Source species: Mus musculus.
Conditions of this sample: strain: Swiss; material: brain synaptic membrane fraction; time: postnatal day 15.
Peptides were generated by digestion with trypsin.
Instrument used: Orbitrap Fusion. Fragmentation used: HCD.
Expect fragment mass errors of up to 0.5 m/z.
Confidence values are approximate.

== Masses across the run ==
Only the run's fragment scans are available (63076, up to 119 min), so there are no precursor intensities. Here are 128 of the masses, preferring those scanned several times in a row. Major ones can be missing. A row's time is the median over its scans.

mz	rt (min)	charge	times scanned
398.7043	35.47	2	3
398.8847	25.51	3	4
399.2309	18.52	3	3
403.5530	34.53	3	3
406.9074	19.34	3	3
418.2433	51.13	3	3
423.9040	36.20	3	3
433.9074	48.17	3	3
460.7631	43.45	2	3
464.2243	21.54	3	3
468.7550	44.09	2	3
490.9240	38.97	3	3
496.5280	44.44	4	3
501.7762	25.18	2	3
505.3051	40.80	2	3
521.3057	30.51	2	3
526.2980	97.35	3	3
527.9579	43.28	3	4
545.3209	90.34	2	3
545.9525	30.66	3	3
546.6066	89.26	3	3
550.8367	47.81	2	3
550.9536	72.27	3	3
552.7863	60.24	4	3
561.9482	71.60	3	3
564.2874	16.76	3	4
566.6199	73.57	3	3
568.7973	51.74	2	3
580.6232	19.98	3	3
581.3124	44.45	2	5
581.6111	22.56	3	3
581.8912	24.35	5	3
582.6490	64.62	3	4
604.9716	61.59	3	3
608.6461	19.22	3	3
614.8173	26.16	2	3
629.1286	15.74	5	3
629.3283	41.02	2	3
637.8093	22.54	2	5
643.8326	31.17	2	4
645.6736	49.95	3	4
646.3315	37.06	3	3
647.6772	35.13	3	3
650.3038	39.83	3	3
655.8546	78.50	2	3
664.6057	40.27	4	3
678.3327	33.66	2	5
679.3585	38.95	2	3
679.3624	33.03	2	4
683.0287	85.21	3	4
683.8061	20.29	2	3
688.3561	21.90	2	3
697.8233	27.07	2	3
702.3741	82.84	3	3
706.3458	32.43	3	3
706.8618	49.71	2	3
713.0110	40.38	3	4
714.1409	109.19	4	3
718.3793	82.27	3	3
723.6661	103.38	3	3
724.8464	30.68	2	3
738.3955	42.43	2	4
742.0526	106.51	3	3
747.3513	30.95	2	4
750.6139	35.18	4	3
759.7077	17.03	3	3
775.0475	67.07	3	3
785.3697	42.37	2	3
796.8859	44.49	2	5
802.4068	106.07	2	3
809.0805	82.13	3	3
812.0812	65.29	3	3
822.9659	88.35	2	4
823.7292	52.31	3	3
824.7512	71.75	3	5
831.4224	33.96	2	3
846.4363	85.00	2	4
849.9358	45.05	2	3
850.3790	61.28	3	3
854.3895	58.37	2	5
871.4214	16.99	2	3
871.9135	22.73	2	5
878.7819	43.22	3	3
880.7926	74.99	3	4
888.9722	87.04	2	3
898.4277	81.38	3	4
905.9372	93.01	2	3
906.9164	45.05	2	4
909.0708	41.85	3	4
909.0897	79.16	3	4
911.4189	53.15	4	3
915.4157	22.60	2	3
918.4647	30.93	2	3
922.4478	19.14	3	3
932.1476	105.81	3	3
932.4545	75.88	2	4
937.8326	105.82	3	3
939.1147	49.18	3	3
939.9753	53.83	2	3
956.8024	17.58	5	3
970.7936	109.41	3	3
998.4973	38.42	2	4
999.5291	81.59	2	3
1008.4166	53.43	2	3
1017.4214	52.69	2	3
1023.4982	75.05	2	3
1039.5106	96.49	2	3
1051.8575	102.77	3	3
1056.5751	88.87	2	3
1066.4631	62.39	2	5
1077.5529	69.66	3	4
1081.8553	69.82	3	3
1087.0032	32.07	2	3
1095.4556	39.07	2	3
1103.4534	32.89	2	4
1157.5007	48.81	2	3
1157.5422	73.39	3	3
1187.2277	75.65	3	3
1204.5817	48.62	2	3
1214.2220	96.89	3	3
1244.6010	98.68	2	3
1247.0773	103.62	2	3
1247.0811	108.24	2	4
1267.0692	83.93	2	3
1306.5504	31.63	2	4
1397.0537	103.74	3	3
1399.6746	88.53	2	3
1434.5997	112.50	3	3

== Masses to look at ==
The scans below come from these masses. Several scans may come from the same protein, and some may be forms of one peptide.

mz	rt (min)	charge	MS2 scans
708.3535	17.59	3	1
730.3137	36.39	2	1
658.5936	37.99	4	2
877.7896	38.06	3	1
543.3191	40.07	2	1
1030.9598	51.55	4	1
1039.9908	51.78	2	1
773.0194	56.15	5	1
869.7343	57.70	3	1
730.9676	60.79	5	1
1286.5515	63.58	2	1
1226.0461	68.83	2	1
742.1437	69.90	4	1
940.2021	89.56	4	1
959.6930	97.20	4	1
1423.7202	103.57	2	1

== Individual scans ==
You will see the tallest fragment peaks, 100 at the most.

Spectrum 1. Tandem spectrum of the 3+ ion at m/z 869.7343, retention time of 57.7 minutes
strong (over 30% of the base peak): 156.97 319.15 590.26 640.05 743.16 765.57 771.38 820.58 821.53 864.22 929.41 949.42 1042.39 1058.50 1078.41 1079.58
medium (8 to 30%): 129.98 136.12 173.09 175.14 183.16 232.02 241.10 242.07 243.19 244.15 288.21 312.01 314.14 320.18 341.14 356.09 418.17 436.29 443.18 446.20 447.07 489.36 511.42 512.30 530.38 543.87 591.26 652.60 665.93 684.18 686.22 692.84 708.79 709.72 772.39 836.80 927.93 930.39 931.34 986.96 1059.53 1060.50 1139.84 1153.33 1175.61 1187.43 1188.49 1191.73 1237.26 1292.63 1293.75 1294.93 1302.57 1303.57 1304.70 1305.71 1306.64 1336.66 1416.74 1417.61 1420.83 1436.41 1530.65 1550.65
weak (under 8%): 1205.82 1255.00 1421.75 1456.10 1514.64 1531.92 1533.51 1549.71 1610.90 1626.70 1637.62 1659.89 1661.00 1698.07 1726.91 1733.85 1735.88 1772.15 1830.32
Putative peptide: RQILEMSAEEDNLEEDDTAVSGR
Match confidence: 0.99
Annotated peaks: y1 at 175.14; y2 at 232.02; y3 at 319.15; y4 at 418.17; y5 at 489.36; b4 at 511.42; y6 at 590.26; b12^2 at 708.79; b13^2 at 765.57; b6 at 771.38; b6 13C at 772.39; b8 at 929.41; b8 13C at 930.39; y9 at 949.42; b9 at 1058.50; b9 13C at 1059.53; y10 at 1078.41; y10 13C at 1079.58; b10 at 1187.43; b21^2 at 1188.49; b11 at 1302.57; b12 at 1416.74; y14 at 1549.71

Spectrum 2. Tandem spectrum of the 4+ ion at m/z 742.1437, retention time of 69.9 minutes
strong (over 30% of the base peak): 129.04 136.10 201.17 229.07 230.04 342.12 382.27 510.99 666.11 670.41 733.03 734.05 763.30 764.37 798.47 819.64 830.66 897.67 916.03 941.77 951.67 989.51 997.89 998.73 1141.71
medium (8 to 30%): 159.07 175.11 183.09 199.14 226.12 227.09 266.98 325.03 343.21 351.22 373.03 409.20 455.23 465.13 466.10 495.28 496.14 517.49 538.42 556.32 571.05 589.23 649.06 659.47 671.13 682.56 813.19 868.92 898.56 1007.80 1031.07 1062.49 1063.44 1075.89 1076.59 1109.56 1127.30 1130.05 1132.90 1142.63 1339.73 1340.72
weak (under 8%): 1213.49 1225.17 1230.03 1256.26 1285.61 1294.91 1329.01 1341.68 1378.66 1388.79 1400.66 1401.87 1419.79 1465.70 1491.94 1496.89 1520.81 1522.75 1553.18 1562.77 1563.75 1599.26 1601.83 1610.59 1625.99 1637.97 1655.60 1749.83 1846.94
Putative peptide: DILITQMGTAQGVGLKPGPVPEPGAEPHR
Match confidence: 0.99
Annotated peaks: y1 at 175.11; a2 at 201.17; b2 at 229.07; b3 at 342.12; y7^2 at 382.27; y3 at 409.20; b4 at 455.23; y9^2 at 495.28; b5 at 556.32; y6 at 666.11; y13^2 at 670.41; y7 at 763.30; y7 13C at 764.37; y16^2 at 819.64; y17^2 at 868.92; y18^2 at 897.67; y9 at 989.51; y22^2 at 1075.89; y23^2 at 1141.71; y25^2 at 1256.26; y13 at 1339.73; y13 13C at 1340.72; y15-18 at 1562.77

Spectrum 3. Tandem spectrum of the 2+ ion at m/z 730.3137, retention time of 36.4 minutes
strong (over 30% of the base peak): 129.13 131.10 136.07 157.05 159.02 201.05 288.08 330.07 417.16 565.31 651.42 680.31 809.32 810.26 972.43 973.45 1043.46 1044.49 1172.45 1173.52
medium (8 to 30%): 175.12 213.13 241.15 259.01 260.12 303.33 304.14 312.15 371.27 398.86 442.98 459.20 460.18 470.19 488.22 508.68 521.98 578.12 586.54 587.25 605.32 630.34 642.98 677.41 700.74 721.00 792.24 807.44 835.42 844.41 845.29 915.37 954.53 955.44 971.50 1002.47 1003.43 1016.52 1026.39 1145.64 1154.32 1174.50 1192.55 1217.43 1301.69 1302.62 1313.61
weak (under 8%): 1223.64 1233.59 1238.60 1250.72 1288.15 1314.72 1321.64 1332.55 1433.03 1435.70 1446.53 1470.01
Putative peptide: SAEEAYEDMMRK
Match confidence: 0.99
Annotated peaks: y1-18 at 129.13; a2 at 131.10; Y immonium at 136.07; b2 at 159.02; b3 at 288.08; y2 at 303.33; b4 at 417.16; b5-18 at 470.19; b5 at 488.22; y4 at 565.31; y9^2 at 587.25; y10^2 at 651.42; y5 at 680.31; y6 at 809.32; y6 13C at 810.26; y7 at 972.43; y7 13C at 973.45; b9 at 1026.39; y8 at 1043.46; y8 13C at 1044.49; y9 at 1172.45; y9 13C at 1173.52; b11 at 1313.61; b11 13C at 1314.72

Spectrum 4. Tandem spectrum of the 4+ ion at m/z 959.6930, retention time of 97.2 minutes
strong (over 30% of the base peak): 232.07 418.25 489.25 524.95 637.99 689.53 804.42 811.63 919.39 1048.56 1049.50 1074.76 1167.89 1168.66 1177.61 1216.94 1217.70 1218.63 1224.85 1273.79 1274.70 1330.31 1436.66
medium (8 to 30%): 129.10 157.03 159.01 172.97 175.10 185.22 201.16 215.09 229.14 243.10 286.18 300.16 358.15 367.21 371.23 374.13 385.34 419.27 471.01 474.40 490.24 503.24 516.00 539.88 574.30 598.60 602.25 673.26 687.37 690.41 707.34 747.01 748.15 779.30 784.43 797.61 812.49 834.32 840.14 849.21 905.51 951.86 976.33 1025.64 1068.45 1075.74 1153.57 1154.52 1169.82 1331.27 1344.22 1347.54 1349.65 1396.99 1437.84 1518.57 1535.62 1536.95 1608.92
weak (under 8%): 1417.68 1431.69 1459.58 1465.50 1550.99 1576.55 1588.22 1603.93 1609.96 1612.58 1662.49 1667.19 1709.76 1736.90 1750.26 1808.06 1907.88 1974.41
Putative peptide: RRPHSLSITPEAFDS[Phospho]DEELGDILEEDDSLAWGR
Match confidence: 0.80
Could also be: RRPHSLSIT[Phospho]PEAFDSDEELGDILEEDDSLAWGR (prob. 0.05); something unlisted (prob. 0.15)
Annotated peaks, taking the likeliest candidate: a1 at 129.10; y1-18 or b2^2 at 157.03; W immonium at 159.01; y1 at 175.10; y2-17 at 215.09; y2 at 232.07; b6^2 at 374.13; y3 at 418.25; y3 13C at 419.27; b8^2 at 474.40; y4 at 489.25; y4 13C at 490.24; b9^2 or y9^2 at 524.95; y5 at 602.25; b11^2 at 637.99; y6 at 689.53; y6 13C at 690.41; b13^2 at 747.01; y7 at 804.42; b7 at 834.32; y8 at 919.39; b18-98^2 at 1025.64; y9 or b9 at 1048.56; b18^2 at 1074.76; b21-98^2 at 1167.89; y10 at 1177.61; b21^2 at 1216.94; b22-98^2 at 1224.85; b22^2 at 1273.79; b23^2 at 1330.31; b25^2 at 1459.58; y13 at 1518.57; b28-18^2 at 1608.92

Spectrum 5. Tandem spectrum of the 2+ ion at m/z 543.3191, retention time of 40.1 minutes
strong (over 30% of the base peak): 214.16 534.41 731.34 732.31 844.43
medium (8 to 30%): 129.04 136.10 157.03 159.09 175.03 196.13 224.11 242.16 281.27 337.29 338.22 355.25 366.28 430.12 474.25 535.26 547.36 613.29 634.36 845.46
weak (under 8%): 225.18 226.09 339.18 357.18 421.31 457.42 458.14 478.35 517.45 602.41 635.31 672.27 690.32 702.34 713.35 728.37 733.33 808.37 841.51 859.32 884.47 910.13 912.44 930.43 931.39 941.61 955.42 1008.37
Putative peptide: QLLPSTATVR
Match confidence: 0.99
Annotated peaks: y1-18 at 157.03; y1 at 175.03; a2 at 214.16; b2-18 at 224.11; b2 at 242.16; b3-18 at 337.29; b3 at 355.25; y7^2 at 366.28; p-18^2 at 534.41; y5 at 547.36; y6 at 634.36; y6 13C at 635.31; y7-18 at 713.35; y7 at 731.34; y7 13C at 732.31; y8 at 844.43; y8 13C at 845.46

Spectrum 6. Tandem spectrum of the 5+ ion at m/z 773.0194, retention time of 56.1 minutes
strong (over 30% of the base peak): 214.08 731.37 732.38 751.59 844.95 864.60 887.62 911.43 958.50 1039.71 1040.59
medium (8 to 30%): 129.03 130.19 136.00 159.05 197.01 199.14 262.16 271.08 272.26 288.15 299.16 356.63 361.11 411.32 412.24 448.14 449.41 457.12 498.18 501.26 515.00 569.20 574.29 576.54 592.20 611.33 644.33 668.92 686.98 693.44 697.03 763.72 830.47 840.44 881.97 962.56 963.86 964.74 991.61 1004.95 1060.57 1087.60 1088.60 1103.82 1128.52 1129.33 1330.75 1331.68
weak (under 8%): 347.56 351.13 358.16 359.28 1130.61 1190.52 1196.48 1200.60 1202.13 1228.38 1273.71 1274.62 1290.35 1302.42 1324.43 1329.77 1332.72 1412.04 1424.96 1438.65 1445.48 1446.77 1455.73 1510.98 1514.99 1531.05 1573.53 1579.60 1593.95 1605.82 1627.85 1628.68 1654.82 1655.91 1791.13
Putative peptide: RDILITQMGTAQGVGLKPGPVPEPGAEPHRATPAELR selected as M+1
Match confidence: 0.99
Annotated peaks: a1 at 129.03; y2-17 at 271.08; b2 at 272.26; y2 at 288.15; b6^2 at 356.63; b4 at 498.18; b9^2 at 515.00; y10^2 at 574.29; b5 at 611.33; b13^2 or y20^3 at 693.44; y14^2 at 751.59; b7 at 840.44; y25^3 at 844.95; y16^2 at 864.60; y26^3 at 887.62; y27^3 at 911.43; y18^2 at 962.56; y29^3 at 963.86; y20^2 at 1039.71; y21^2 at 1103.82; y10-17 at 1130.61; b11 at 1200.60; y12-18 at 1329.77; y26^2 or y12-17 at 1330.75; y29^2 at 1445.48; y30^2 at 1510.98; b16 at 1654.82

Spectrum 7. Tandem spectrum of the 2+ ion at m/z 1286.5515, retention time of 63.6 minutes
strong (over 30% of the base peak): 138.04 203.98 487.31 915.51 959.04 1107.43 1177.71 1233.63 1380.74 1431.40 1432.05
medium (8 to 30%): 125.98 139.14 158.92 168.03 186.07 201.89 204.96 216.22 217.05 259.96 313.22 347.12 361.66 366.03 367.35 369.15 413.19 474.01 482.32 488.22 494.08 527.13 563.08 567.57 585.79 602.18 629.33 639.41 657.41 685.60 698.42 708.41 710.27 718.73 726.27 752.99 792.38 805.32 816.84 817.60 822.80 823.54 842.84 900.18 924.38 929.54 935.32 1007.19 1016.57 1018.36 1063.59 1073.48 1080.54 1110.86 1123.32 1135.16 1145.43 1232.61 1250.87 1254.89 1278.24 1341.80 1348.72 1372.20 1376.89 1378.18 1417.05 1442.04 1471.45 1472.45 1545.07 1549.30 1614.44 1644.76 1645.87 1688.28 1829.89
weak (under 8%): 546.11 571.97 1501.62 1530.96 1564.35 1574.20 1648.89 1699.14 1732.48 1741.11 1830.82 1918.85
Putative peptide: SSCSEYSPSPSLDSEAETLDGGPTR
Match confidence: 0.90
Annotated peaks: b3-18 at 259.96; b4-18 at 347.12; y4-17 at 413.19; y5 at 487.31; b5 at 494.08; y6 at 602.18; a6 at 629.33; b6 at 657.41; y7-17 at 698.42; b7-18 at 726.27; y16^2 at 822.80; a9 at 900.18; y10 at 1016.57; y11 at 1145.43; y12 at 1232.61; y16 at 1644.76

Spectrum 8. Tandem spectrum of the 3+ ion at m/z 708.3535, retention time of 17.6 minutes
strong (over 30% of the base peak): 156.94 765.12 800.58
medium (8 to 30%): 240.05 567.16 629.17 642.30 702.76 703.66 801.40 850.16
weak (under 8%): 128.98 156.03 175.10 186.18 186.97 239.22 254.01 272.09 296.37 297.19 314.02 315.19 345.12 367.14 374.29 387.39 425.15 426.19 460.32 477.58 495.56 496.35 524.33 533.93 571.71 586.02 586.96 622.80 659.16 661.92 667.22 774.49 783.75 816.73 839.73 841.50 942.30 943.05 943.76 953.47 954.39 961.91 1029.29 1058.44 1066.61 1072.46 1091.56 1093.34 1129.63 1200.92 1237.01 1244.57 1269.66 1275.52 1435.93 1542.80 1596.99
Putative peptide: [Gln->pyro-Glu]-QQGQVAGARGPHGGPSQPTGPR
Match confidence: 0.99
Annotated peaks: y1-18 at 156.94; b2 at 240.05; b3 at 297.19; b4 at 425.15; b4 13C at 426.19; b5 at 524.33; y18^3 or a6 at 567.16; p-18^3 at 702.76; y16^2 at 765.12; y17^2 at 800.58; y18^2 at 850.16; y10 at 953.47; y13 at 1244.57

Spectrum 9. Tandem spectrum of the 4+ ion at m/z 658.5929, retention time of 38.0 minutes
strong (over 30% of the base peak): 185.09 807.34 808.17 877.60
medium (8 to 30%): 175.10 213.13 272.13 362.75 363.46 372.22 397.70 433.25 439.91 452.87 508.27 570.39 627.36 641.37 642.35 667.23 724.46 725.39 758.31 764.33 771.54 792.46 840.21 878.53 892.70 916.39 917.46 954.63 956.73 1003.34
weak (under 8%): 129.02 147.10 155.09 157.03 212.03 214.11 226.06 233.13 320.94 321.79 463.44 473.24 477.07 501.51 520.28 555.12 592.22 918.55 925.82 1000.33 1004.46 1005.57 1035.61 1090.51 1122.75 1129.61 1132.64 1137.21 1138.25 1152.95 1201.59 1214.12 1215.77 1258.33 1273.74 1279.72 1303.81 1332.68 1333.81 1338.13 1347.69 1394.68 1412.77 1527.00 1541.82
Putative peptide: IVFSDASKEAGPRPPGSGPGPGPTPGAK
Match confidence: 0.99
Annotated peaks: y1 at 147.10; a2 at 185.09; b2 at 213.13; y8^2 at 362.75; y4 at 372.22; y10^2 at 439.91; y5 at 473.24; y6 at 570.39; y7 at 627.36; y22^3 at 667.23; y8 at 724.46; y25^3 at 758.31; y17^2 or y9-17 at 764.33; y18^2 at 792.46; y26^3 at 807.34; y27^3 or b17-18^2 at 840.21; b18^2 at 877.60; y10 at 878.53; y20^2 at 892.70; b20^2 at 954.63; y21^2 at 956.73; b21^2 at 1003.34; y23^2 at 1035.61; y15 at 1273.74

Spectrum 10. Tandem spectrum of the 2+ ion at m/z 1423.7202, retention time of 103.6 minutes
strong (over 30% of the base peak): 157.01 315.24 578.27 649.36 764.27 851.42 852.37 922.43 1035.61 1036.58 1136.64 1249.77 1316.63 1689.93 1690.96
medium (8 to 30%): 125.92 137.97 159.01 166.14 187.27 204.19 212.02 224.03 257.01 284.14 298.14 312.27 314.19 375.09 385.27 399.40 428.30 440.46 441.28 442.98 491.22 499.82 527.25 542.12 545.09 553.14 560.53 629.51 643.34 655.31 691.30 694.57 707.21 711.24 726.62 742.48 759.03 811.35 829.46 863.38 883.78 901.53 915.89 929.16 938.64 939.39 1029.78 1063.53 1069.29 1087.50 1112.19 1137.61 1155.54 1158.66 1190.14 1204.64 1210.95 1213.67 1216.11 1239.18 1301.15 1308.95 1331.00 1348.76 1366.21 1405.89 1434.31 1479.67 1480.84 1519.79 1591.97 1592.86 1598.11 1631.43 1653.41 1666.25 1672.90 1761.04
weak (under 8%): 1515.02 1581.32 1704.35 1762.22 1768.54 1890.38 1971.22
Putative peptide: LVWQQSSQEAPIMVITLASDASSQTR
Match confidence: 0.99
Annotated peaks: y1-18 at 157.01; W immonium at 159.01; b3 at 399.40; y4 at 491.22; b4 at 527.25; y5 at 578.27; y6 at 649.36; b5 at 655.31; b6 at 742.48; y7 at 764.27; b7-18 at 811.35; b7 at 829.46; y8 at 851.42; y9 at 922.43; b8-18 at 939.39; y10 at 1035.61; y10 13C at 1036.58; y11 at 1136.64; y11 13C at 1137.61; y12 at 1249.77; y13 at 1348.76; y14 at 1479.67; y15 at 1592.86; y16-17 at 1672.90; y16 at 1689.93; y17 at 1761.04; y17 13C at 1762.22

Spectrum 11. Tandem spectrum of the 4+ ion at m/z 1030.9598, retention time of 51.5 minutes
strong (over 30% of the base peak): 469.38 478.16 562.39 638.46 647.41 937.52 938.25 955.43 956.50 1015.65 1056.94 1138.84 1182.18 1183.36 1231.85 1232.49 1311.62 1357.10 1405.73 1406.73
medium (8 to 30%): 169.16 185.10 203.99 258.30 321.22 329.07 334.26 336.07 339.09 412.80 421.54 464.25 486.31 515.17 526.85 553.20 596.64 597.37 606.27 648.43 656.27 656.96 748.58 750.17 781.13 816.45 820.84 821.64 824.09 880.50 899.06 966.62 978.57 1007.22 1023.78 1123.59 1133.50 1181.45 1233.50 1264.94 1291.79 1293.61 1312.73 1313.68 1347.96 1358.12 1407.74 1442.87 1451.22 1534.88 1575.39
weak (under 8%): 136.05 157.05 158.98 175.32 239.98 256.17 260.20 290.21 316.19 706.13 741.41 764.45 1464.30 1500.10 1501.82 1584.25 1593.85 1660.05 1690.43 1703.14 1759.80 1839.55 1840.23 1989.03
Putative peptide: SRGEHSSTLPASTPSYTSGTSPTSLSSLEEDSDSS[Phospho]PSRR
Match confidence: 0.65
Could also be: SRGEHSSTLPASTPSYTSGTSPTSLSSLEEDSDS[Phospho]SPSRR (prob. 0.20); SRGEHSSTLPASTPSYTSGTSPTSLSSLEEDS[Phospho]DSSPSRR (prob. 0.05)
Annotated peaks, taking the likeliest candidate: Y immonium at 136.05; y1-18 at 157.05; y1 at 175.32; y4^2 at 258.30; b8^2 at 421.54; b9^2 at 478.16; y8^2 at 486.31; y4 at 515.17; b10^2 at 526.85; b11^2 at 562.39; b12^2 at 606.27; b13^2 at 656.27; b7 at 741.41; b15^2 at 748.58; y14^2 at 816.45; y15-98^2 at 824.09; b17^2 at 880.50; y26^3 or b9-18 at 937.52; b9 at 955.43; b9 13C at 956.50; y18-98^2 at 966.62; y18^2 at 1015.65; y29^3 or y30-98^3 at 1023.78; b11 at 1123.59; y22^2 at 1181.45; y23^2 at 1232.49; b13-18 or y37^3 at 1293.61; b13 at 1311.62; b13 13C at 1312.73; y24^2 at 1313.68; y25^2 at 1357.10; y26^2 at 1405.73; y28^2 at 1500.10; y30-98^2 or y29^2 at 1534.88; b17 at 1759.80

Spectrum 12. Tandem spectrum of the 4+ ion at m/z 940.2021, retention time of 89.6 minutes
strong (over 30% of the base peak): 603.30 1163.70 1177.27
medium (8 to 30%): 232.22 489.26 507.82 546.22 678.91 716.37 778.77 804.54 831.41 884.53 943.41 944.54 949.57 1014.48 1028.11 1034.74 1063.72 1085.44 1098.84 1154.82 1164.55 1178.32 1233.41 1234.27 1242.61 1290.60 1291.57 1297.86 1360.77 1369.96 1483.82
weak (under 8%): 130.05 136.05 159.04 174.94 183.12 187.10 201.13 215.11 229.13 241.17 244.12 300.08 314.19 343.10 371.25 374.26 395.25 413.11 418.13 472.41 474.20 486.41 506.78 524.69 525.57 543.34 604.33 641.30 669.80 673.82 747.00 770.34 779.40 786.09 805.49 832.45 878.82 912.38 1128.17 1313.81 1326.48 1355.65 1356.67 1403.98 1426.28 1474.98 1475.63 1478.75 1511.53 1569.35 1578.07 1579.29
Putative peptide: RRPHSLSITPEAFDSDEELGDILEEDDSLAWGR selected as M+2
Match confidence: 0.99
Annotated peaks: W immonium at 159.04; y1 at 174.94; y2-17 at 215.11; y2 at 232.22; b6^2 at 374.26; y3 at 418.13; y4 at 489.26; y7 or b14^2 at 804.54; b18^2 at 1034.74; b21^2 or y10 at 1177.27; b22^2 or y22-17^2 at 1233.41; y11 at 1290.60; y11 13C at 1291.57

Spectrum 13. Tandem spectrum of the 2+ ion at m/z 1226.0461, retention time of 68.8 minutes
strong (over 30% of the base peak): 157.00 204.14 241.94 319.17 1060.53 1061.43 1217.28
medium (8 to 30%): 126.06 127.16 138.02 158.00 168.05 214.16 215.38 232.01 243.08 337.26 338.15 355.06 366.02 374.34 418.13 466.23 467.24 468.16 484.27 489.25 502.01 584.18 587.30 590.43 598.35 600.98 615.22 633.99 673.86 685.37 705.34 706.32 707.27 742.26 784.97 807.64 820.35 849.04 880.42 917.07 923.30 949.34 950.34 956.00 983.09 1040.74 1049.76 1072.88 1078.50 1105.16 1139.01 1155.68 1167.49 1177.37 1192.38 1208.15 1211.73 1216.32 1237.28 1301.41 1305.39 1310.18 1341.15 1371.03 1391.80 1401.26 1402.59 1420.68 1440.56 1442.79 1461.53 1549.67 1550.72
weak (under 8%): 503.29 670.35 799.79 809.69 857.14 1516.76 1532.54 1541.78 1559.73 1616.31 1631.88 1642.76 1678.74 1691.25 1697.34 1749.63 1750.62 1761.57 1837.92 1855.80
Against scan 1, this peptide measures about 156.10 Da lighter. The peaks in common include scan 1's y2, y3, y4, y5, y6, y9, y10 and y14. Shifted by that mass: that scan's b4 to 355.06 (b3 here), b6 to 615.22 (b5 here).
Putative peptide: QILEMSAEEDNLEEDDTAVSGR
Match confidence: 0.99
Annotated peaks: y1-18 at 157.00; a2 or y2-18 at 214.16; y2 at 232.01; b2 at 241.94; y3 at 319.17; b3-18 at 337.26; b3-17 at 338.15; b3 at 355.06; y4 at 418.13; b4-18 at 466.23; b4-17 at 467.24; b4 at 484.27; y5 at 489.25; a5 or y11-18^2 at 587.30; y6 at 590.43; b5-17 at 598.35; b5 at 615.22; b6-17 at 685.37; y7 at 705.34; y8 at 820.35; y9 at 949.34; y9 13C at 950.34; y10-18 at 1060.53; y10-18 13C at 1061.43; y10 at 1078.50; p-18^2 at 1217.28; y12 at 1305.39; y13-18 at 1402.59; y13 at 1420.68; y14-17 at 1532.54; y14 at 1549.67; y14 13C at 1550.72; b14 at 1631.88; y15 at 1678.74; y16 at 1749.63; y16 13C at 1750.62

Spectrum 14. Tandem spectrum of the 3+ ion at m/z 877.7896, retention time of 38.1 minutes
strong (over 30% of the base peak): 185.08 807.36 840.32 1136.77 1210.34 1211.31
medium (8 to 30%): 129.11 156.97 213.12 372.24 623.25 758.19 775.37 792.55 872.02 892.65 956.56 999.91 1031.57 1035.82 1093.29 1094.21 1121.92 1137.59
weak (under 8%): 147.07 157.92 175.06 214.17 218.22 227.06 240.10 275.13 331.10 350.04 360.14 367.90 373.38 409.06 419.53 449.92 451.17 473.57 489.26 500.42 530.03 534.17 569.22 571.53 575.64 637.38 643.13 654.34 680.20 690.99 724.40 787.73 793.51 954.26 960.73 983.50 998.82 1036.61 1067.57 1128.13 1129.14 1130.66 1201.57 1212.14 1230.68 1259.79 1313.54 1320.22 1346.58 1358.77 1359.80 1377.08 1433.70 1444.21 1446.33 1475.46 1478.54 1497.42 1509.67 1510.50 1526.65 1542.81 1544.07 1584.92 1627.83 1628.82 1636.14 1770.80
Same neutral mass as scan 9, in a different charge state and at about the same time. Recurring here: scan 9's y4, y8, y18^2, y20^2, y21^2, y23^2, y25^3 and y26^3.
Putative peptide: IVFSDASKEAGPRPPGSGPGPGPTPGAK
Match confidence: 0.99
Annotated peaks: y1-18 at 129.11; y1 at 147.07; a2 at 185.08; b2 at 213.12; y2 at 218.22; y3 at 275.13; b3 at 360.14; y4 at 372.24; y4 13C at 373.38; b9^2 at 489.26; y15^2 at 637.38; y8 at 724.40; y25^3 at 758.19; y18^2 at 792.55; y26^3 at 807.36; y27^3 at 840.32; p-18^3 at 872.02; y20^2 at 892.65; y21^2 at 956.56; y22^2 at 999.91; b22^2 or b10-17 at 1031.57; y23^2 at 1035.82; y24^2 at 1093.29; b24-18^2 or b24-17^2 at 1121.92; b24^2 at 1130.66; y25^2 at 1136.77; y26^2 at 1210.34; y27^2 at 1259.79; b13 at 1358.77; b13 13C at 1359.80; y17 at 1526.65

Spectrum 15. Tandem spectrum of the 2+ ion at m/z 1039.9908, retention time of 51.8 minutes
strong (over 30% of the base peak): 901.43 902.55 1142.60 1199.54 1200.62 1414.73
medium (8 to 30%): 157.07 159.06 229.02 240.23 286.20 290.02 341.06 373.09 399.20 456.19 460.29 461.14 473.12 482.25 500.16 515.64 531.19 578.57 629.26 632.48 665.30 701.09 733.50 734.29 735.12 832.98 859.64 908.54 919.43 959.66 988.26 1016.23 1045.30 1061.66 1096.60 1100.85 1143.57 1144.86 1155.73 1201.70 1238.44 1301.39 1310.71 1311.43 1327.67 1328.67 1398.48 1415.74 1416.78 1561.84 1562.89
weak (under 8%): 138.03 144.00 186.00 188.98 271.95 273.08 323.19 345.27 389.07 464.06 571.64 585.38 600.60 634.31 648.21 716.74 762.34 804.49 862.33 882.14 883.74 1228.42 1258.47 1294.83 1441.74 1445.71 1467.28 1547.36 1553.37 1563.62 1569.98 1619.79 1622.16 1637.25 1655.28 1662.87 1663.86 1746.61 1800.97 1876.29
Putative peptide: EVGMTFSQGPGSPATTASPTR
Match confidence: 0.99
Annotated peaks: y1-18 at 157.07; b2 at 229.02; b3 at 286.20; y3 at 373.09; a4 at 389.07; b4-18 at 399.20; y4 at 460.29; b5-18 at 500.16; y5 at 531.19; y13^2 at 600.60; y6 at 632.48; b6 at 665.30; y7 at 733.50; y8 at 804.49; b8-18 at 862.33; y9 at 901.43; y9 13C at 902.55; b9-18 at 919.43; y11 at 1045.30; y12 at 1142.60; y12 13C at 1143.57; y13 at 1199.54; y13 13C at 1200.62; b13-17 at 1258.47; y14-17 at 1310.71; y14 at 1327.67; y15 at 1414.73; y15 13C at 1415.74; y16 at 1561.84; b17 at 1619.79; y17 at 1662.87; y17 13C at 1663.86

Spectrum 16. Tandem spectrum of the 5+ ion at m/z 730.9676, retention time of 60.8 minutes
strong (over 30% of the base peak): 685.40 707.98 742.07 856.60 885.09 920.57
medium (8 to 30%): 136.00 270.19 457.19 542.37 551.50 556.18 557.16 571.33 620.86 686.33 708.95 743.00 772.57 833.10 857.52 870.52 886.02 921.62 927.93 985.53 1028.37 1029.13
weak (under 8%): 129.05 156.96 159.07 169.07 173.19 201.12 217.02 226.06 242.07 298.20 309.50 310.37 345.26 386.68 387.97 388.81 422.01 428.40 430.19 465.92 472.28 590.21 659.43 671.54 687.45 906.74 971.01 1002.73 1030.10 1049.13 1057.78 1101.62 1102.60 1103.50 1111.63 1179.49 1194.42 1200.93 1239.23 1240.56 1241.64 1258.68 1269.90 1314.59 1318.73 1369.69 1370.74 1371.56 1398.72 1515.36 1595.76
Putative peptide: RLPHNATTGYEELLSEAGPAEPTDSSGALQGGLRR
Match confidence: 0.99
Annotated peaks: a1 at 129.05; Y immonium at 136.00; b2 at 270.19; b6^2 at 345.26; y11^2 at 551.50; b10^2 at 556.18; y17^3 at 571.33; b11^2 at 620.86; y13^2 at 659.43; b12^2 at 685.40; y14^2 at 707.98; b13^2 at 742.07; y15^2 or b7-18 at 772.57; b15-18^2 at 833.10; y17^2 at 856.60; y8 at 870.52; y18^2 at 885.09; b16^2 at 906.74; y19^2 at 920.57; b27^3 at 927.93; y21^2 at 1028.37; y11 at 1101.62; y11 13C at 1102.60; b10 at 1111.63; b11 at 1240.56; b11 13C at 1241.64; b12 at 1369.69; b12 13C at 1370.74; b14 at 1595.76

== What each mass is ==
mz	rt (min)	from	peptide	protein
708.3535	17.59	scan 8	[Gln->pyro-Glu]-QQGQVAGARGPHGGPSQPTGPR	Bsn
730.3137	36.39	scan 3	SAEEAYEDMMRK	Bsn
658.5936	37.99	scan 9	IVFSDASKEAGPRPPGSGPGPGPTPGAK	Bsn
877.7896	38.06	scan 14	IVFSDASKEAGPRPPGSGPGPGPTPGAK	Bsn
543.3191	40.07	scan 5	QLLPSTATVR	Bsn
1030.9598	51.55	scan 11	SRGEHSSTLPASTPSYTSGTSPTSLSSLEEDSDSS[Phospho]PSRR (site uncertain)	Bsn
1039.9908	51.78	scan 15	EVGMTFSQGPGSPATTASPTR	Bsn
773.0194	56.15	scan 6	RDILITQMGTAQGVGLKPGPVPEPGAEPHRATPAELR selected as M+1	Bsn
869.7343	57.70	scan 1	RQILEMSAEEDNLEEDDTAVSGR	Bsn
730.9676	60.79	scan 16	RLPHNATTGYEELLSEAGPAEPTDSSGALQGGLRR	Bsn
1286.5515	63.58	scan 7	SSCSEYSPSPSLDSEAETLDGGPTR	Bsn
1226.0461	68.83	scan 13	QILEMSAEEDNLEEDDTAVSGR	Bsn
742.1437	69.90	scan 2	DILITQMGTAQGVGLKPGPVPEPGAEPHR	Bsn
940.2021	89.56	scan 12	RRPHSLSITPEAFDSDEELGDILEEDDSLAWGR selected as M+2	Bsn
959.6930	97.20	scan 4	RRPHSLSITPEAFDS[Phospho]DEELGDILEEDDSLAWGR (site uncertain)	Bsn
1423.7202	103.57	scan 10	LVWQQSSQEAPIMVITLASDASSQTR	Bsn

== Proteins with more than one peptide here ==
- Scans 1, 2, 3, 4, 5, 6, 7, 8, 9, 10, 11, 12, 13, 14, 15 and 16: 14 peptides of Protein bassoon (Bsn, O88737). These scans cover residues 384-411, 775-807, 859-881, 906-940, 985-1023, 1131-1155, 1193-1204, 1211-1232, 1380-1400, 1548-1573, 1819-1855 and 2184-2193 of its 3942 residues.